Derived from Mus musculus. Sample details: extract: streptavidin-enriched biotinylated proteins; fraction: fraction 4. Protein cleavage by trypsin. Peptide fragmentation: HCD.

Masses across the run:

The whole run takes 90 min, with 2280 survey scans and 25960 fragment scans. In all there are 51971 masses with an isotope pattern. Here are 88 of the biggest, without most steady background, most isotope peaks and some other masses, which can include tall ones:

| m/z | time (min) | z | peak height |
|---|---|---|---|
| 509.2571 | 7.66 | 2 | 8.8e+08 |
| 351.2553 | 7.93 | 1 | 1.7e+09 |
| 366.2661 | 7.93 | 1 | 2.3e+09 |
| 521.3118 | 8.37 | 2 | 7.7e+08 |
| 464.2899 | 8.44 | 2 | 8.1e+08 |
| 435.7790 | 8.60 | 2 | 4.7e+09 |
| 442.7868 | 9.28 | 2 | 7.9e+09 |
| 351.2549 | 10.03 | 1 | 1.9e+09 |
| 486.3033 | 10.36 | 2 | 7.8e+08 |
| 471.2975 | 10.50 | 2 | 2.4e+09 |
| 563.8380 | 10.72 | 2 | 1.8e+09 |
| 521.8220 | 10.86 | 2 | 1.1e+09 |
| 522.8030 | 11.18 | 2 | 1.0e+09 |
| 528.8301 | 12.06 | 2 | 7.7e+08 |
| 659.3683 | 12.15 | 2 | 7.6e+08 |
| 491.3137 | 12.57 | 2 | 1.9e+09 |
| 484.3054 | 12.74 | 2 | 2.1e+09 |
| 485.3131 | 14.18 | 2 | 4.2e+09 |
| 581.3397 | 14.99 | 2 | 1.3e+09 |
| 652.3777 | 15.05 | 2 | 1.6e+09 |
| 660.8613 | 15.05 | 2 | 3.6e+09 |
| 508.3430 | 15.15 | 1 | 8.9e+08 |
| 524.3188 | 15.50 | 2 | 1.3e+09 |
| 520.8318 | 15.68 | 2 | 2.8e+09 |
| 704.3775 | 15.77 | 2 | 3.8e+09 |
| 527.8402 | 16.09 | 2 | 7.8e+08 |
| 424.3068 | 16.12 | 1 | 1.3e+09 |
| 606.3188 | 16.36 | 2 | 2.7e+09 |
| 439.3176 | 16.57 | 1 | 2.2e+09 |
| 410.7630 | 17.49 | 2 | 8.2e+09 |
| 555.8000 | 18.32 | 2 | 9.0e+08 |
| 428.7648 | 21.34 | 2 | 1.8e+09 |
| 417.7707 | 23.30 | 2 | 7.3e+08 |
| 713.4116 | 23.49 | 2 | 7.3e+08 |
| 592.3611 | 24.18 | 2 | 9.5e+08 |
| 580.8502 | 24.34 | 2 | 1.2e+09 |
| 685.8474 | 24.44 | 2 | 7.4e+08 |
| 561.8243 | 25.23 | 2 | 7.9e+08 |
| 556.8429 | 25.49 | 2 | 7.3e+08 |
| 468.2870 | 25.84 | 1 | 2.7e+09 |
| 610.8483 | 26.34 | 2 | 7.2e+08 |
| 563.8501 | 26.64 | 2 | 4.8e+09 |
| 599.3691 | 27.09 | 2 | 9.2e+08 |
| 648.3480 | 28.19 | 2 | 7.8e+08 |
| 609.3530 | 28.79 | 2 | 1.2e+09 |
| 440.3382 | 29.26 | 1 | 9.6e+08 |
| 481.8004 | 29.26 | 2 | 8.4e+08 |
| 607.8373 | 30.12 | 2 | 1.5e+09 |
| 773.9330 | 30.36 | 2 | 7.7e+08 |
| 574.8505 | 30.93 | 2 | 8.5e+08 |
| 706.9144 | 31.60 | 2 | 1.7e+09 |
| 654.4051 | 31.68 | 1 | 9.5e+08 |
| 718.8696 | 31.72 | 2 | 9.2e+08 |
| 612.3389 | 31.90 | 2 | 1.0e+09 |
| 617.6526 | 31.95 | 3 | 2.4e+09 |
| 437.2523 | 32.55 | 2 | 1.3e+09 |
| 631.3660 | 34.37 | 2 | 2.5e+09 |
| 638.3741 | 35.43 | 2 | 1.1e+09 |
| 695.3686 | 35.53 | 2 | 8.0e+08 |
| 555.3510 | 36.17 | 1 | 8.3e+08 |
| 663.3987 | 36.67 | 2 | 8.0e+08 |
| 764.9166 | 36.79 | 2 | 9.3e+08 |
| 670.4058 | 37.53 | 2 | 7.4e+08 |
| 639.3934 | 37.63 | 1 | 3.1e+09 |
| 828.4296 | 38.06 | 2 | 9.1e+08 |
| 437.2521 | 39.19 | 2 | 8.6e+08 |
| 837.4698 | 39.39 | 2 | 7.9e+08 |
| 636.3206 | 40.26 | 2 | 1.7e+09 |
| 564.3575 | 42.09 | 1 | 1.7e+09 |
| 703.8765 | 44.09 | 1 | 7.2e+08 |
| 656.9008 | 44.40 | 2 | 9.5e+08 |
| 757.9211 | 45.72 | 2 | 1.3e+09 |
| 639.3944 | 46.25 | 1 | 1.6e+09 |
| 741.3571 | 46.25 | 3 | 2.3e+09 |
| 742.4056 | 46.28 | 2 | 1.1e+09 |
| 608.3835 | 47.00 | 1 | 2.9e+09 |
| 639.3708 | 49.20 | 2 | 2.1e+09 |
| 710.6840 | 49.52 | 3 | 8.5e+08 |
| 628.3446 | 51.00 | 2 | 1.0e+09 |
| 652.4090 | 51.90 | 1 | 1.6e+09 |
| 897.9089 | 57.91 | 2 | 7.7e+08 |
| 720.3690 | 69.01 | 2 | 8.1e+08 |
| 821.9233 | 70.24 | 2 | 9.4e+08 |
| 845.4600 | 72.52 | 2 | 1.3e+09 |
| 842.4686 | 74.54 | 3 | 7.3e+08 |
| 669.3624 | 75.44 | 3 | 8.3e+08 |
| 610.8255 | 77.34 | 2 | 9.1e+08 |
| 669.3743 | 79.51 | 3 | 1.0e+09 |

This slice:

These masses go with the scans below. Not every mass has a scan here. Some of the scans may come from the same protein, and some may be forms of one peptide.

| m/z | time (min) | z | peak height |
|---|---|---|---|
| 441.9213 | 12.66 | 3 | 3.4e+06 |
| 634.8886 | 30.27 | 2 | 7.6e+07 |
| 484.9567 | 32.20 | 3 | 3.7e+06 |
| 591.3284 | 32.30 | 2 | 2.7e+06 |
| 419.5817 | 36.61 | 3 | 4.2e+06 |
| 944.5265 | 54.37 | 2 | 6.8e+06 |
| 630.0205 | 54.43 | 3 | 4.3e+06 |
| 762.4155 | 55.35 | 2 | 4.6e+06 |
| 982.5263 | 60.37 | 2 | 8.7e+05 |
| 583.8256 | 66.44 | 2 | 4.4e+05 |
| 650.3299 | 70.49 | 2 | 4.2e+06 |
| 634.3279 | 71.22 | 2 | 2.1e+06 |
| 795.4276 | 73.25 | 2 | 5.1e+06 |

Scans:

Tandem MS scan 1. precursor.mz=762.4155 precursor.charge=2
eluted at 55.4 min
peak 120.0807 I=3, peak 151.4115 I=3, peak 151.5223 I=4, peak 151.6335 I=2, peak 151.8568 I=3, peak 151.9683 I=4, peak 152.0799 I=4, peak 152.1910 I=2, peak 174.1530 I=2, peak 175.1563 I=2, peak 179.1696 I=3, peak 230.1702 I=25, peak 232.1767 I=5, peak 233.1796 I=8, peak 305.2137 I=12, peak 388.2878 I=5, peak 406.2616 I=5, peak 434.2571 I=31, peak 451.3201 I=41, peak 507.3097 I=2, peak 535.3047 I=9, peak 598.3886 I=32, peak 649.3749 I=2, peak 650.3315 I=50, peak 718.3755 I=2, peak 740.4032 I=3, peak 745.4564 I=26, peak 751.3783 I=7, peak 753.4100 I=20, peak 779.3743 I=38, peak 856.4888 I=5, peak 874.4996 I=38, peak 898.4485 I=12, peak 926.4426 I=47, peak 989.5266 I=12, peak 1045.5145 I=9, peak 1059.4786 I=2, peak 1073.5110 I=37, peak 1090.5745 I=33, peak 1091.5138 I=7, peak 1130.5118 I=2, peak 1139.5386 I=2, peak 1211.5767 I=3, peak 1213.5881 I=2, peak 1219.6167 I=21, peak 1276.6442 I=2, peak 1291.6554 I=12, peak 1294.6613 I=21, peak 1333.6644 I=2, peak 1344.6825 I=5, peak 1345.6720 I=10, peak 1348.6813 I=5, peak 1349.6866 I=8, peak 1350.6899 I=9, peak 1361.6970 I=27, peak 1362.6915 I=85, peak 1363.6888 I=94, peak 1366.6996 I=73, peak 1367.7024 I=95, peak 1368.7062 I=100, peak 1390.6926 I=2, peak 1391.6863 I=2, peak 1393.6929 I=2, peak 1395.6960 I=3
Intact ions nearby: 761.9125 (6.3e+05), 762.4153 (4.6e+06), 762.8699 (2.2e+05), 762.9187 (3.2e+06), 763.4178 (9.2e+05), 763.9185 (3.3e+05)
Peak annotations:
- 120.0807: Imm-F
- 305.2137: whole tag
- 406.2616: a1
- 434.2571: b1
- 451.3201: y1
- 507.3097: a2
- 535.3047: b2
- 598.3886: y2
- 650.3315: b3
- 745.4564: y3
- 751.3783: a4
- 753.4100: precursor-H2O^2+
- 779.3743: b4
- 856.4888: y4-H2O
- 874.4996: y4
- 898.4485: a5
- 926.4426: b5
- 989.5266: y5
- 1045.5145: a6
- 1073.5110: b6
- 1090.5745: y6
Sequence: [TMTpro]-ETDEFFK[TMTpro]
Confidence: 0.99
Other contenders: none
From: Na(+)/H(+) exchange regulatory cofactor NHE-RF1 (Nherf1, P70441)

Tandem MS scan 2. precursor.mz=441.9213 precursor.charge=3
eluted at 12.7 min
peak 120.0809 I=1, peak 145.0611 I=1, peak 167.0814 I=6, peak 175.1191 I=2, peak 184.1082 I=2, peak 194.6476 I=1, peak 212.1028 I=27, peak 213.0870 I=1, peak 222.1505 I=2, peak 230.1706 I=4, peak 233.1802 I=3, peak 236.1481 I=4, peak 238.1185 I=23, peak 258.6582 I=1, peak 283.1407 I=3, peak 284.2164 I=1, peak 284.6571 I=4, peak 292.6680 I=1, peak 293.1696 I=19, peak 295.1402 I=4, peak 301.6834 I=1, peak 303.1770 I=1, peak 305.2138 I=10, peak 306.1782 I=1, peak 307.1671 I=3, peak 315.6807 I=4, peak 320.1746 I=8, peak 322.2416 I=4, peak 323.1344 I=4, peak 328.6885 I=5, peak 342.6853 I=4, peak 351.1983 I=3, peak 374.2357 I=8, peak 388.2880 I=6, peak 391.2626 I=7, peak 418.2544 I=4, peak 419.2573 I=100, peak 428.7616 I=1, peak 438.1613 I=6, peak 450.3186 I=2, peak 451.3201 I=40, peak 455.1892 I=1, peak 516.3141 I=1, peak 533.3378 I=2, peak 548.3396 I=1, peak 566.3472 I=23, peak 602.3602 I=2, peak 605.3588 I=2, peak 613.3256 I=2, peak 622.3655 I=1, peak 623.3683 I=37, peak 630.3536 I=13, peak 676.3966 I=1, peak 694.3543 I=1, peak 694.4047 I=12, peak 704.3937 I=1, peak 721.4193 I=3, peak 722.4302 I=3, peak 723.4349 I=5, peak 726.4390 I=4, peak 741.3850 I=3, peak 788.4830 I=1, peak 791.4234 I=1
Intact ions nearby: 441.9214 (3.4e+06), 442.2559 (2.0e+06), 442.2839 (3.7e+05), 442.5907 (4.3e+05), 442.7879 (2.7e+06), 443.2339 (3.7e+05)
Peak annotations:
- 184.1082: int. PN-CO
- 212.1028: int. PN
- 283.1407: int. PNA
- 305.2138: whole tag
- 391.2626: a1
- 419.2573: b1
- 451.3201: y1
- 455.1892: int. PNAGD
- 516.3141: b2
- 548.3396: y2-H2O
- 566.3472: y2
- 602.3602: a3
- 605.3588: y3-H2O
- 613.3256: b3-NH3
- 623.3683: y3
- 630.3536: b3
- 676.3966: y4-H2O
- 694.4047: y4
- 741.3850: b5-NH3
- 791.4234: y5-NH3
Sequence: [TMTpro]-NPNAGDK[TMTpro]
Confidence: 0.99
Other contenders: none
From: DnaJ homolog subfamily A member 2 (Dnaja2, Q9QYJ0)

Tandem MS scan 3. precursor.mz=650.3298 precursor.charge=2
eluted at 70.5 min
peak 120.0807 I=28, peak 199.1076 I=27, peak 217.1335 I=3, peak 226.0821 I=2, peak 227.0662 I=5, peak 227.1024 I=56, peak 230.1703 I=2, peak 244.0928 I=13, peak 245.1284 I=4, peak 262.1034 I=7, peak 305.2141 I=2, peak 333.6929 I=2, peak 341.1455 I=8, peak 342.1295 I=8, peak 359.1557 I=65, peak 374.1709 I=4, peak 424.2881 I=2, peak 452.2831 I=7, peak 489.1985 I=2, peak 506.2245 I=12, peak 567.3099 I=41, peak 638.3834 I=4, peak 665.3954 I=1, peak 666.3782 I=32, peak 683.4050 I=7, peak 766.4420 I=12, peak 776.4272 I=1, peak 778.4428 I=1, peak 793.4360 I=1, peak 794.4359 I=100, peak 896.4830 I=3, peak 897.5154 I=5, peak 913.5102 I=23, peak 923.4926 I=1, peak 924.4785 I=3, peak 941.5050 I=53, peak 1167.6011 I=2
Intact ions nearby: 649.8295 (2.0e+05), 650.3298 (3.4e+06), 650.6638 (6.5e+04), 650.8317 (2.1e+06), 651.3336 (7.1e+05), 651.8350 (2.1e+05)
Peak annotations:
- 120.0807: Imm-F
- 199.1076: int. PE-CO
- 217.1335: int. FP-CO
- 227.1024: int. PE
- 244.0928: y2-H2O
- 245.1284: int. FP
- 262.1034: y2
- 305.2141: whole tag
- 341.1455: y3-H2O
- 342.1295: y3-NH3
- 359.1557: y3
- 374.1709: int. FPE
- 424.2881: a1
- 452.2831: b1
- 489.1985: y4-NH3
- 506.2245: y4
- 567.3099: b2
- 638.3834: a3
- 666.3782: b3
- 766.4420: a4
- 776.4272: b4-H2O
- 794.4359: b4
- 913.5102: a5
- 923.4926: b5-H2O
- 924.4785: b5-NH3
- 941.5050: b5
- 1167.6011: b7
Sequence: [TMTpro]-FDVQFPEN
Confidence: 0.99
Other contenders: none
From: DnaJ homolog subfamily A member 2 (Dnaja2, Q9QYJ0)

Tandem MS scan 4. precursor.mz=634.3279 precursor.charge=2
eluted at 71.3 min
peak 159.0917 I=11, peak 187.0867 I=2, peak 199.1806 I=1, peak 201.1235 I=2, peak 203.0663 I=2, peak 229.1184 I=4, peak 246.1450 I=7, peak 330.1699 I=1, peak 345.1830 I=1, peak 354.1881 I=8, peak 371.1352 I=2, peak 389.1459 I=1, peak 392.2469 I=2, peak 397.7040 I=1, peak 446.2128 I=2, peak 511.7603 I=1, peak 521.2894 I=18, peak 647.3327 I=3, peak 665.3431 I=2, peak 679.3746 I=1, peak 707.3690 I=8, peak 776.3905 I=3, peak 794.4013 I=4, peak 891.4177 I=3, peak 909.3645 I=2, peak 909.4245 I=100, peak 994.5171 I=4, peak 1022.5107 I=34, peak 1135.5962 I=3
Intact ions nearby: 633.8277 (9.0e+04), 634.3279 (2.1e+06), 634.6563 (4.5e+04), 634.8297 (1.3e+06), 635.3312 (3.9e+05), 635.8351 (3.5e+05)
Peak annotations:
- 159.0917: Imm-W
- 203.0663: int. SD
- 229.1184: y2-NH3
- 246.1450: y2
- 371.1352: int. WSD-H2O
- 389.1459: int. WSD
- 392.2469: b1
- 521.2894: b2
- 679.3746: a3
- 707.3690: b3
- 776.3905: b4-H2O
- 794.4013: b4
- 891.4177: b5-H2O
- 909.4245: b5
- 994.5171: a6
- 1022.5107: b6
- 1135.5962: b7
Sequence: [TMTpro]-SEWSDLLN
Confidence: 0.99
Other contenders: none
From: ATP-dependent 6-phosphofructokinase, muscle type (Pfkm, P47857)

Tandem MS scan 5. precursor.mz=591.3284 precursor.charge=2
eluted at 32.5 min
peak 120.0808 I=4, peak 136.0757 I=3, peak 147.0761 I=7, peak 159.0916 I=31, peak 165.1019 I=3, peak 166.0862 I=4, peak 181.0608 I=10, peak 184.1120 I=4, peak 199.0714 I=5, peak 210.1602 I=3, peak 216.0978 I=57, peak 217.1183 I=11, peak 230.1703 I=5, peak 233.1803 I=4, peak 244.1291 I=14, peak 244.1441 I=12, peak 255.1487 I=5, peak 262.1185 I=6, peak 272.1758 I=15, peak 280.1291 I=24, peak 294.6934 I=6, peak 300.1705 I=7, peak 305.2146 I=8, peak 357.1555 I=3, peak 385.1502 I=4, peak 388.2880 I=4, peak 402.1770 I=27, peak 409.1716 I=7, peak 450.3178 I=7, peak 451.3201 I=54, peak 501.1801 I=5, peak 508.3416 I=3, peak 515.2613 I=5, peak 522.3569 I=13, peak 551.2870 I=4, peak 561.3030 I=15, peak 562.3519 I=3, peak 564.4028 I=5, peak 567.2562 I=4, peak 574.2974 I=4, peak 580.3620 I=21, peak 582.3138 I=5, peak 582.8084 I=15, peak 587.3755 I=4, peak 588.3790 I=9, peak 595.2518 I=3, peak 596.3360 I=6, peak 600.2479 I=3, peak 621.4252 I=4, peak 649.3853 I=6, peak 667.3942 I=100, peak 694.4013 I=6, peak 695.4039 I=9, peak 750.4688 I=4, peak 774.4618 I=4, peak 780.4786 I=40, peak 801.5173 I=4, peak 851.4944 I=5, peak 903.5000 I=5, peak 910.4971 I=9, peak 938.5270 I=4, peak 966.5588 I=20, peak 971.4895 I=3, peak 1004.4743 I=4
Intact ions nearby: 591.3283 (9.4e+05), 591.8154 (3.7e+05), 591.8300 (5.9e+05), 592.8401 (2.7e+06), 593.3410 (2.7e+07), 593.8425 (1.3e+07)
Peak annotations:
- 159.0916: Imm-W
- 199.0714: b2-NH3
- 216.0978: b2
- 272.1758: int. WL-CO
- 300.1705: int. WL
- 305.2146: whole tag
- 385.1502: b3-NH3
- 402.1770: b3
- 451.3201: y1
- 515.2613: b4
- 562.3519: y2-H2O
- 580.3620: y2
- 582.8084: precursor-NH3^2+
- 649.3853: y3-H2O
- 667.3942: y3
- 780.4786: y4
- 966.5588: y5
Sequence: SQWLSEK[TMTpro]
Confidence: 0.98
Other contenders: none
From: Glutathione S-transferase Mu 3 (Gstm3, P19639) (or a close relative)

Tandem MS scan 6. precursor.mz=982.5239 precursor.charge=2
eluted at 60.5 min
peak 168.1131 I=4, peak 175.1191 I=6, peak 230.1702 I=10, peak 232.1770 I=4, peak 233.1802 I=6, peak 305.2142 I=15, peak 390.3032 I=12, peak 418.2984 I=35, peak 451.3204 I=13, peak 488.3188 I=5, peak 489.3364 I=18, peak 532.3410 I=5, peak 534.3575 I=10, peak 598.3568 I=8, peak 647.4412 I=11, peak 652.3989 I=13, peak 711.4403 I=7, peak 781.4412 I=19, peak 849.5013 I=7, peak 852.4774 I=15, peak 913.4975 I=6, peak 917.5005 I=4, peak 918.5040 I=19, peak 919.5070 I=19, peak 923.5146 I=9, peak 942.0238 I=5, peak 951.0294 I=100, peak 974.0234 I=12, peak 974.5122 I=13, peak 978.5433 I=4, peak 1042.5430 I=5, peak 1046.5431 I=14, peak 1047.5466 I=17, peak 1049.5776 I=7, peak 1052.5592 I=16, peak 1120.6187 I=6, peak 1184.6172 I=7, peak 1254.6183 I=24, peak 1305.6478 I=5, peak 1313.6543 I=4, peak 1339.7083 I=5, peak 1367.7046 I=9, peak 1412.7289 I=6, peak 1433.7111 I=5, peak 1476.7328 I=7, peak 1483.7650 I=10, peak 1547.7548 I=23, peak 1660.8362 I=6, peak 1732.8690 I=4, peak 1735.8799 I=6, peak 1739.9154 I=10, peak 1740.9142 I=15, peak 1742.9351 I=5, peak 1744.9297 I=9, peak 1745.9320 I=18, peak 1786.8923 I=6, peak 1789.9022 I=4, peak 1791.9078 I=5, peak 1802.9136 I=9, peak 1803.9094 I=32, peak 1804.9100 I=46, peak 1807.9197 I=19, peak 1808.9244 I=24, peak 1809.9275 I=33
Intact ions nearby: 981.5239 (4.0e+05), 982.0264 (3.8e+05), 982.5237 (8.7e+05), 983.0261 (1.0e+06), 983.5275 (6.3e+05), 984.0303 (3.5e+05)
Peak annotations:
- 175.1191: y1
- 305.2142: whole tag
- 390.3032: a1
- 418.2984: b1
- 488.3188: y4
- 532.3410: b2
- 917.5005: b5
- 918.5040: y8
- 919.5070: y8 isotope
- 1046.5431: b6
- 1047.5466: y9
- 1476.7328: b10
Sequence: [TMTpro]-INQQEEPGFEVITR
Confidence: 0.90
Other contenders: none
From: TBC1 domain family member 15 (Tbc1d15, Q9CXF4)

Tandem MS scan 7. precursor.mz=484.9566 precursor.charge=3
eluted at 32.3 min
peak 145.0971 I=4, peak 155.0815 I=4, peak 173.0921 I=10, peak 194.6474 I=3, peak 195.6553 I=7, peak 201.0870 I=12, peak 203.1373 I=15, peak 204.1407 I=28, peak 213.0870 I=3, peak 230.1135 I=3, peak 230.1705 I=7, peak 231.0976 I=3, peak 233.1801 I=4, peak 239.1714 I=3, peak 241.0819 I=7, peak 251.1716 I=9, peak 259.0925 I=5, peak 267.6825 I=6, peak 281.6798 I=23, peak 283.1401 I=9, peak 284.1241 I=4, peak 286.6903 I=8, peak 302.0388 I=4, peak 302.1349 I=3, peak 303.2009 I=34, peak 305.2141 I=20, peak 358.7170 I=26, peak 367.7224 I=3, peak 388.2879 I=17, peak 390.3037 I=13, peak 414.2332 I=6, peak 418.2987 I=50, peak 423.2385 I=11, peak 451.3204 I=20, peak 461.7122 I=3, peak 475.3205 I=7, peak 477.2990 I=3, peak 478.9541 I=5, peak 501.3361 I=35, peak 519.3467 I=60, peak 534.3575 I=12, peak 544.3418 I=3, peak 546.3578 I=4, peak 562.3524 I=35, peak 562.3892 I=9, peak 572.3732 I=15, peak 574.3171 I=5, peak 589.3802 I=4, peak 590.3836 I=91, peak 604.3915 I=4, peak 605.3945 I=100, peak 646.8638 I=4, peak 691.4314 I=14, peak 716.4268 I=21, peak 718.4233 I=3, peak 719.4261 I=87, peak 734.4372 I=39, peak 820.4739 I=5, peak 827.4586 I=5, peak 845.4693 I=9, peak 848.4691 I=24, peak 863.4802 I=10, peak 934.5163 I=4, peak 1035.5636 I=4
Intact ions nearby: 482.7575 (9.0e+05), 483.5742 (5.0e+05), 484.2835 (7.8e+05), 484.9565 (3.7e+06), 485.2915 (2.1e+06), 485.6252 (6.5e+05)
Peak annotations:
- 145.0971: int. TA-CO
- 155.0815: int. AT[Dehydrated]
- 173.0921: int. TA
- 201.0870: int. AE
- 231.0976: int. EE-CO
- 241.0819: int. EE-H2O
- 259.0925: int. EE
- 267.6825: y2^2+
- 284.1241: int. EAT[Dehydrated]
- 302.1349: int. TAE
- 303.2009: y3^2+
- 305.2141: whole tag
- 358.7170: y4-H2O^2+
- 367.7224: y4^2+
- 390.3037: a1
- 418.2987: b1
- 423.2385: y5-H2O^2+
- 451.3204: y1
- 478.9541: precursor-H2O^3+
- 501.3361: b2-H2O
- 519.3467: b2
- 534.3575: y2
- 562.3892: a3
- 572.3732: b3-H2O
- 590.3836: b3
- 605.3945: y3
- 691.4314: a4
- 716.4268: y4-H2O
- 719.4261: b4
- 734.4372: y4
- 820.4739: a5
- 845.4693: y5-H2O
- 848.4691: b5
- 863.4802: y5
- 934.5163: y6
- 1035.5636: y7
Sequence: [TMTpro]-ITAEEAT[Dehydrated]K[TMTpro]
Confidence: 0.90
Other contenders: none
From: ATP-dependent 6-phosphofructokinase, muscle type (Pfkm, P47857) (or a close relative)

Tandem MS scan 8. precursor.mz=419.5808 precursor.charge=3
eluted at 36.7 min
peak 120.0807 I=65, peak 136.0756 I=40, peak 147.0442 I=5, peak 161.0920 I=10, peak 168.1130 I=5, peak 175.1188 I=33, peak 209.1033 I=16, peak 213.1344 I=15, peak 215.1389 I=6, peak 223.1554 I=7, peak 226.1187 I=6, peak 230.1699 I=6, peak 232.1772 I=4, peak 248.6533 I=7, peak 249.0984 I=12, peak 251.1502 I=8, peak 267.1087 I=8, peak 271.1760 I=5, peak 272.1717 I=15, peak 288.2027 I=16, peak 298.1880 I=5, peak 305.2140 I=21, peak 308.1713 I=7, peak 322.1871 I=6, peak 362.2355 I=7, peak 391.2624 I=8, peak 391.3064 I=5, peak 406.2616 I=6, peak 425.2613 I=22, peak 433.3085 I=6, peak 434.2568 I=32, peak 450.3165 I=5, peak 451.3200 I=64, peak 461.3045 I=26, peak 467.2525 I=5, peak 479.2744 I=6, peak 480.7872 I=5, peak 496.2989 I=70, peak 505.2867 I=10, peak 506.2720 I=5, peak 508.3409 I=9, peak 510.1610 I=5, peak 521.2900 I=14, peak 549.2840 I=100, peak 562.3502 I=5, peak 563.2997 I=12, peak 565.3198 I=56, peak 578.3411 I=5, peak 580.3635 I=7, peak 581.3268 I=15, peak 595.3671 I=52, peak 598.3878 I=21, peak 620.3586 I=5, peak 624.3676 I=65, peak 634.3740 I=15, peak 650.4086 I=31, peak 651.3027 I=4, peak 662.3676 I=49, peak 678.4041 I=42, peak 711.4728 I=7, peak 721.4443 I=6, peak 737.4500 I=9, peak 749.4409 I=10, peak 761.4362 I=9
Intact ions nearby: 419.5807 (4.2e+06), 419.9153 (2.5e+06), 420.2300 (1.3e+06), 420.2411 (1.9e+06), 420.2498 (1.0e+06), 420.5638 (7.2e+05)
Peak annotations:
- 175.1188: y1
- 213.1344: y3^2+
- 248.6533: y4^2+
- 271.1760: y2-NH3
- 288.2027: y2
- 298.1880: y5^2+
- 305.2140: whole tag
- 308.1713: int. VAH
- 322.1871: int. AHL
- 425.2613: y3
- 479.2744: y4-NH3
- 496.2989: y4
- 521.2900: a2
- 549.2840: b2
- 578.3411: y5-NH3
- 595.3671: y5
- 634.3740: a3
- 662.3676: b3
- 761.4362: b4
Sequence: [TMTpro]-DEIVAHLR
Confidence: 0.98
Other contenders: none
From: Complex I intermediate-associated protein 30, mitochondrial (Ndufaf1, Q9CWX2)

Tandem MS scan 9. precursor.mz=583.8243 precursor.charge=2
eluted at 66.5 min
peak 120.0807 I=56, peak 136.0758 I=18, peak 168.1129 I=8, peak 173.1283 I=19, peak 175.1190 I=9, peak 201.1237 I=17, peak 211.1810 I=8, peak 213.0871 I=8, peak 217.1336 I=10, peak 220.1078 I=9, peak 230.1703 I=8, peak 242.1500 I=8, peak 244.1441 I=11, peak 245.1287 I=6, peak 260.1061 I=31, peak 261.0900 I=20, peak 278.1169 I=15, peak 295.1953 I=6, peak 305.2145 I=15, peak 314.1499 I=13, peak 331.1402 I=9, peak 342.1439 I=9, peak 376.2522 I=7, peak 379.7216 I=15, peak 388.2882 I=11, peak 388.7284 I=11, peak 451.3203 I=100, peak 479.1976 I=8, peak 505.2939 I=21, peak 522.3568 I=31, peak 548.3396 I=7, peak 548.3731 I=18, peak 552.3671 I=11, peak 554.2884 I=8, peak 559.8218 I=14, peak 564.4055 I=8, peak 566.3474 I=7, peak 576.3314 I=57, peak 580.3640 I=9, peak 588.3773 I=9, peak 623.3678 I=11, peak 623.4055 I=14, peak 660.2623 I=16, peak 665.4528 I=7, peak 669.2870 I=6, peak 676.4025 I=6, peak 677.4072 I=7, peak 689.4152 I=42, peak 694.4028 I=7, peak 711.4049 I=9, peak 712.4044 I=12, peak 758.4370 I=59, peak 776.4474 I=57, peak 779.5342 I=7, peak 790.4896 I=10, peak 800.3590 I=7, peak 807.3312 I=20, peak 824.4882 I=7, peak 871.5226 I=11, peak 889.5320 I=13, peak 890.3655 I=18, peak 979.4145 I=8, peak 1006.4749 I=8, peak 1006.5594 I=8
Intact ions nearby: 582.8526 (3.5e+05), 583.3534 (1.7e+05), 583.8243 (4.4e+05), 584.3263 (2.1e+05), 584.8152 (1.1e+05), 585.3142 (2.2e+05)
Peak annotations:
- 260.1061: y2-H2O
- 261.0900: y2-NH3
- 278.1169: y2
- 305.2145: whole tag
- 376.2522: b1
- 505.2939: b2
- 548.3396: a3
- 576.3314: b3
- 689.4152: b4
- 758.4370: b5-H2O
- 776.4474: b5
- 871.5226: b6-H2O
- 889.5320: b6
Sequence: [TMTpro]-AEAISLQM
Confidence: 0.99
Other contenders: none
From: TBC1 domain family member 15 (Tbc1d15, Q9CXF4)

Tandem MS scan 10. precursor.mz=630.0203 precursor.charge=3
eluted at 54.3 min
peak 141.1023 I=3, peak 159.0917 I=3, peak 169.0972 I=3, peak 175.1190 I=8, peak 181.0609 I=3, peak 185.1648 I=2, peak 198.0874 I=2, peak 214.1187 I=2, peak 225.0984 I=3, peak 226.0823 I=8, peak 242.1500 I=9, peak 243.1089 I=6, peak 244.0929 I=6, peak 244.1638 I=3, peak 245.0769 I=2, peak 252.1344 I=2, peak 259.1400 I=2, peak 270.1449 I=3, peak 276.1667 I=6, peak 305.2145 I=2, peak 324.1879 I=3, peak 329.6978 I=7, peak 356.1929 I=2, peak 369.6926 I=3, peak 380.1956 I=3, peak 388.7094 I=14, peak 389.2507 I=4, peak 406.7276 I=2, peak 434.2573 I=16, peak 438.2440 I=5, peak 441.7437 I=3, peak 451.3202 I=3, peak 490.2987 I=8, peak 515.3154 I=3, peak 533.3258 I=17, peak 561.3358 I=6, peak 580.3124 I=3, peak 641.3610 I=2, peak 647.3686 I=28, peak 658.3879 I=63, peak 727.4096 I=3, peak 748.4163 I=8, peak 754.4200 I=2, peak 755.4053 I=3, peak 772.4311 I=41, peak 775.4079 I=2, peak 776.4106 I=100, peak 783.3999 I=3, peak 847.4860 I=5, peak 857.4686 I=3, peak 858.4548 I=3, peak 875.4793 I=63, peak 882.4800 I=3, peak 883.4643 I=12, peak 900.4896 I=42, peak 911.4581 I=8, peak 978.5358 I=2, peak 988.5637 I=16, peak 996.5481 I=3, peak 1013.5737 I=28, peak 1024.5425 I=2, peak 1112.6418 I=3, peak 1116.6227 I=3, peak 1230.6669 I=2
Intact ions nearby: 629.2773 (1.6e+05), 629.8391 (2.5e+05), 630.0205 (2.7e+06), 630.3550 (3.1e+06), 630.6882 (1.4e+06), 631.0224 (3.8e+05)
Peak annotations:
- 141.1023: int. PA-CO
- 169.0972: int. PA
- 175.1190: y1
- 214.1187: int. VN
- 226.0823: int. NE-H2O
- 242.1500: int. IQ
- 243.1089: int. QN
- 244.0929: int. NE
- 252.1344: int. PAT-H2O
- 259.1400: y2-NH3
- 270.1449: int. PAT
- 276.1667: y2
- 305.2145: whole tag
- 329.6978: y6^2+
- 356.1929: int. IQN
- 389.2507: y3
- 434.2573: b1
- 441.7437: y8-H2O^2+
- 490.2987: y4
- 515.3154: b2-H2O
- 533.3258: b2
- 561.3358: y5
- 641.3610: y6-NH3
- 647.3686: b3
- 658.3879: y6
- 748.4163: a4
- 754.4200: y7-H2O
- 755.4053: y7-NH3
- 772.4311: y7
- 776.4106: b4
- 847.4860: a5
- 857.4686: b5-H2O
- 858.4548: b5-NH3
- 875.4793: b5
- 882.4800: y8-H2O
- 883.4643: y8-NH3
- 900.4896: y8
- 988.5637: b6
- 996.5481: y9-NH3
- 1013.5737: y9
- 1112.6418: y10
- 1116.6227: b7
- 1230.6669: b8
Sequence: [TMTpro]-EVNEVIQNPATITR
Confidence: 0.99
Other contenders: none
From: E3 ubiquitin-protein ligase ARIH1 (Arih1, Q9Z1K5)

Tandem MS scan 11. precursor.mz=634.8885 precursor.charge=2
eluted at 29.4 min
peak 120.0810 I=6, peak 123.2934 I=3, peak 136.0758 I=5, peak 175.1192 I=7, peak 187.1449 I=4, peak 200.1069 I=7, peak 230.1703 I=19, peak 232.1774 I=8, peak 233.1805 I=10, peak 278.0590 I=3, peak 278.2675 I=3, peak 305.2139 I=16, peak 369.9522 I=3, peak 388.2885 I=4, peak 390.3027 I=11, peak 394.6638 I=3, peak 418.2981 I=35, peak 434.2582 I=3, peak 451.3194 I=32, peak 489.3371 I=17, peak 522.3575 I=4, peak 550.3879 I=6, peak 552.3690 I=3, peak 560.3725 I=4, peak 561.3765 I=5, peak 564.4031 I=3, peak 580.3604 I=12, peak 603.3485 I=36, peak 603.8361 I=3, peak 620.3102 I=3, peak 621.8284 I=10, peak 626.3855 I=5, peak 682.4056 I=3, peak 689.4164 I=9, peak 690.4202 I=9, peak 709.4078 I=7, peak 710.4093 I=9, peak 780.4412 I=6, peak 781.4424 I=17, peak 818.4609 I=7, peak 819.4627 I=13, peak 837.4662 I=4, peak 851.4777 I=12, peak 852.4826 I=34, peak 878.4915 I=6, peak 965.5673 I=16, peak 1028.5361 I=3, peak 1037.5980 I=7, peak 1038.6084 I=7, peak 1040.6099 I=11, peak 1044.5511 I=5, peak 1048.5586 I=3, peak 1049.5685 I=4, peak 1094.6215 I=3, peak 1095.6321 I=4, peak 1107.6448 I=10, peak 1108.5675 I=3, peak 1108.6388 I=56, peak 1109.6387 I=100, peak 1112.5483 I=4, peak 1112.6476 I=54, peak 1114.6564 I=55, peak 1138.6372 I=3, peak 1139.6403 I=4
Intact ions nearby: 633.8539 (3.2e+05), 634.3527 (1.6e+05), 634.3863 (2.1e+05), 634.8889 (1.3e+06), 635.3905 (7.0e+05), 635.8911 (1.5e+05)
Peak annotations: nothing assigned
Sequence: unassigned

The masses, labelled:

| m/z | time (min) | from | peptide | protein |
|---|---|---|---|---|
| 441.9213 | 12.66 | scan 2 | [TMTpro]-NPNAGDK[TMTpro] | Dnaja2 |
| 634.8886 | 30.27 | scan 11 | unassigned | - |
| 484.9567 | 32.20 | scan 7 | [TMTpro]-ITAEEAT[Dehydrated]K[TMTpro] | Pfkm (or a close relative) |
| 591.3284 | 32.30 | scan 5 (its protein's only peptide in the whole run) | SQWLSEK[TMTpro] | Gstm3 (or a close relative) (rests on one peptide) |
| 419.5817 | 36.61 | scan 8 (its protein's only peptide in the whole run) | [TMTpro]-DEIVAHLR | Ndufaf1 (rests on one peptide) |
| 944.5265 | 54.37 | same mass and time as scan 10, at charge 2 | [TMTpro]-EVNEVIQNPATITR | Arih1 |
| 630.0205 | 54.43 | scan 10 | [TMTpro]-EVNEVIQNPATITR | Arih1 |
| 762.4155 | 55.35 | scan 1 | [TMTpro]-ETDEFFK[TMTpro] | Nherf1 |
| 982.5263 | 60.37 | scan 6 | [TMTpro]-INQQEEPGFEVITR | Tbc1d15 |
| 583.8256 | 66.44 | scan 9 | [TMTpro]-AEAISLQM | Tbc1d15 |
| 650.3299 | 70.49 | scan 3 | [TMTpro]-FDVQFPEN | Dnaja2 |
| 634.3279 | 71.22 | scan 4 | [TMTpro]-SEWSDLLN | Pfkm |
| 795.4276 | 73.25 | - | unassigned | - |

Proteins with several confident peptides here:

- Scans 2 and 3: 2 peptides of DnaJ homolog subfamily A member 2 (Dnaja2, Q9QYJ0). These scans cover residues 40-46 and 333-340 of its 412 residues.
- Scans 4 and 7: 2 peptides of ATP-dependent 6-phosphofructokinase, muscle type (Pfkm, P47857). These scans cover residues 130-137 and 145-152 of its 780 residues. 1 of the peptides could also come from a close relative.
- Scans 6 and 9: 2 peptides of TBC1 domain family member 15 (Tbc1d15, Q9CXF4). These scans cover residues 272-285 and 590-597 of its 671 residues.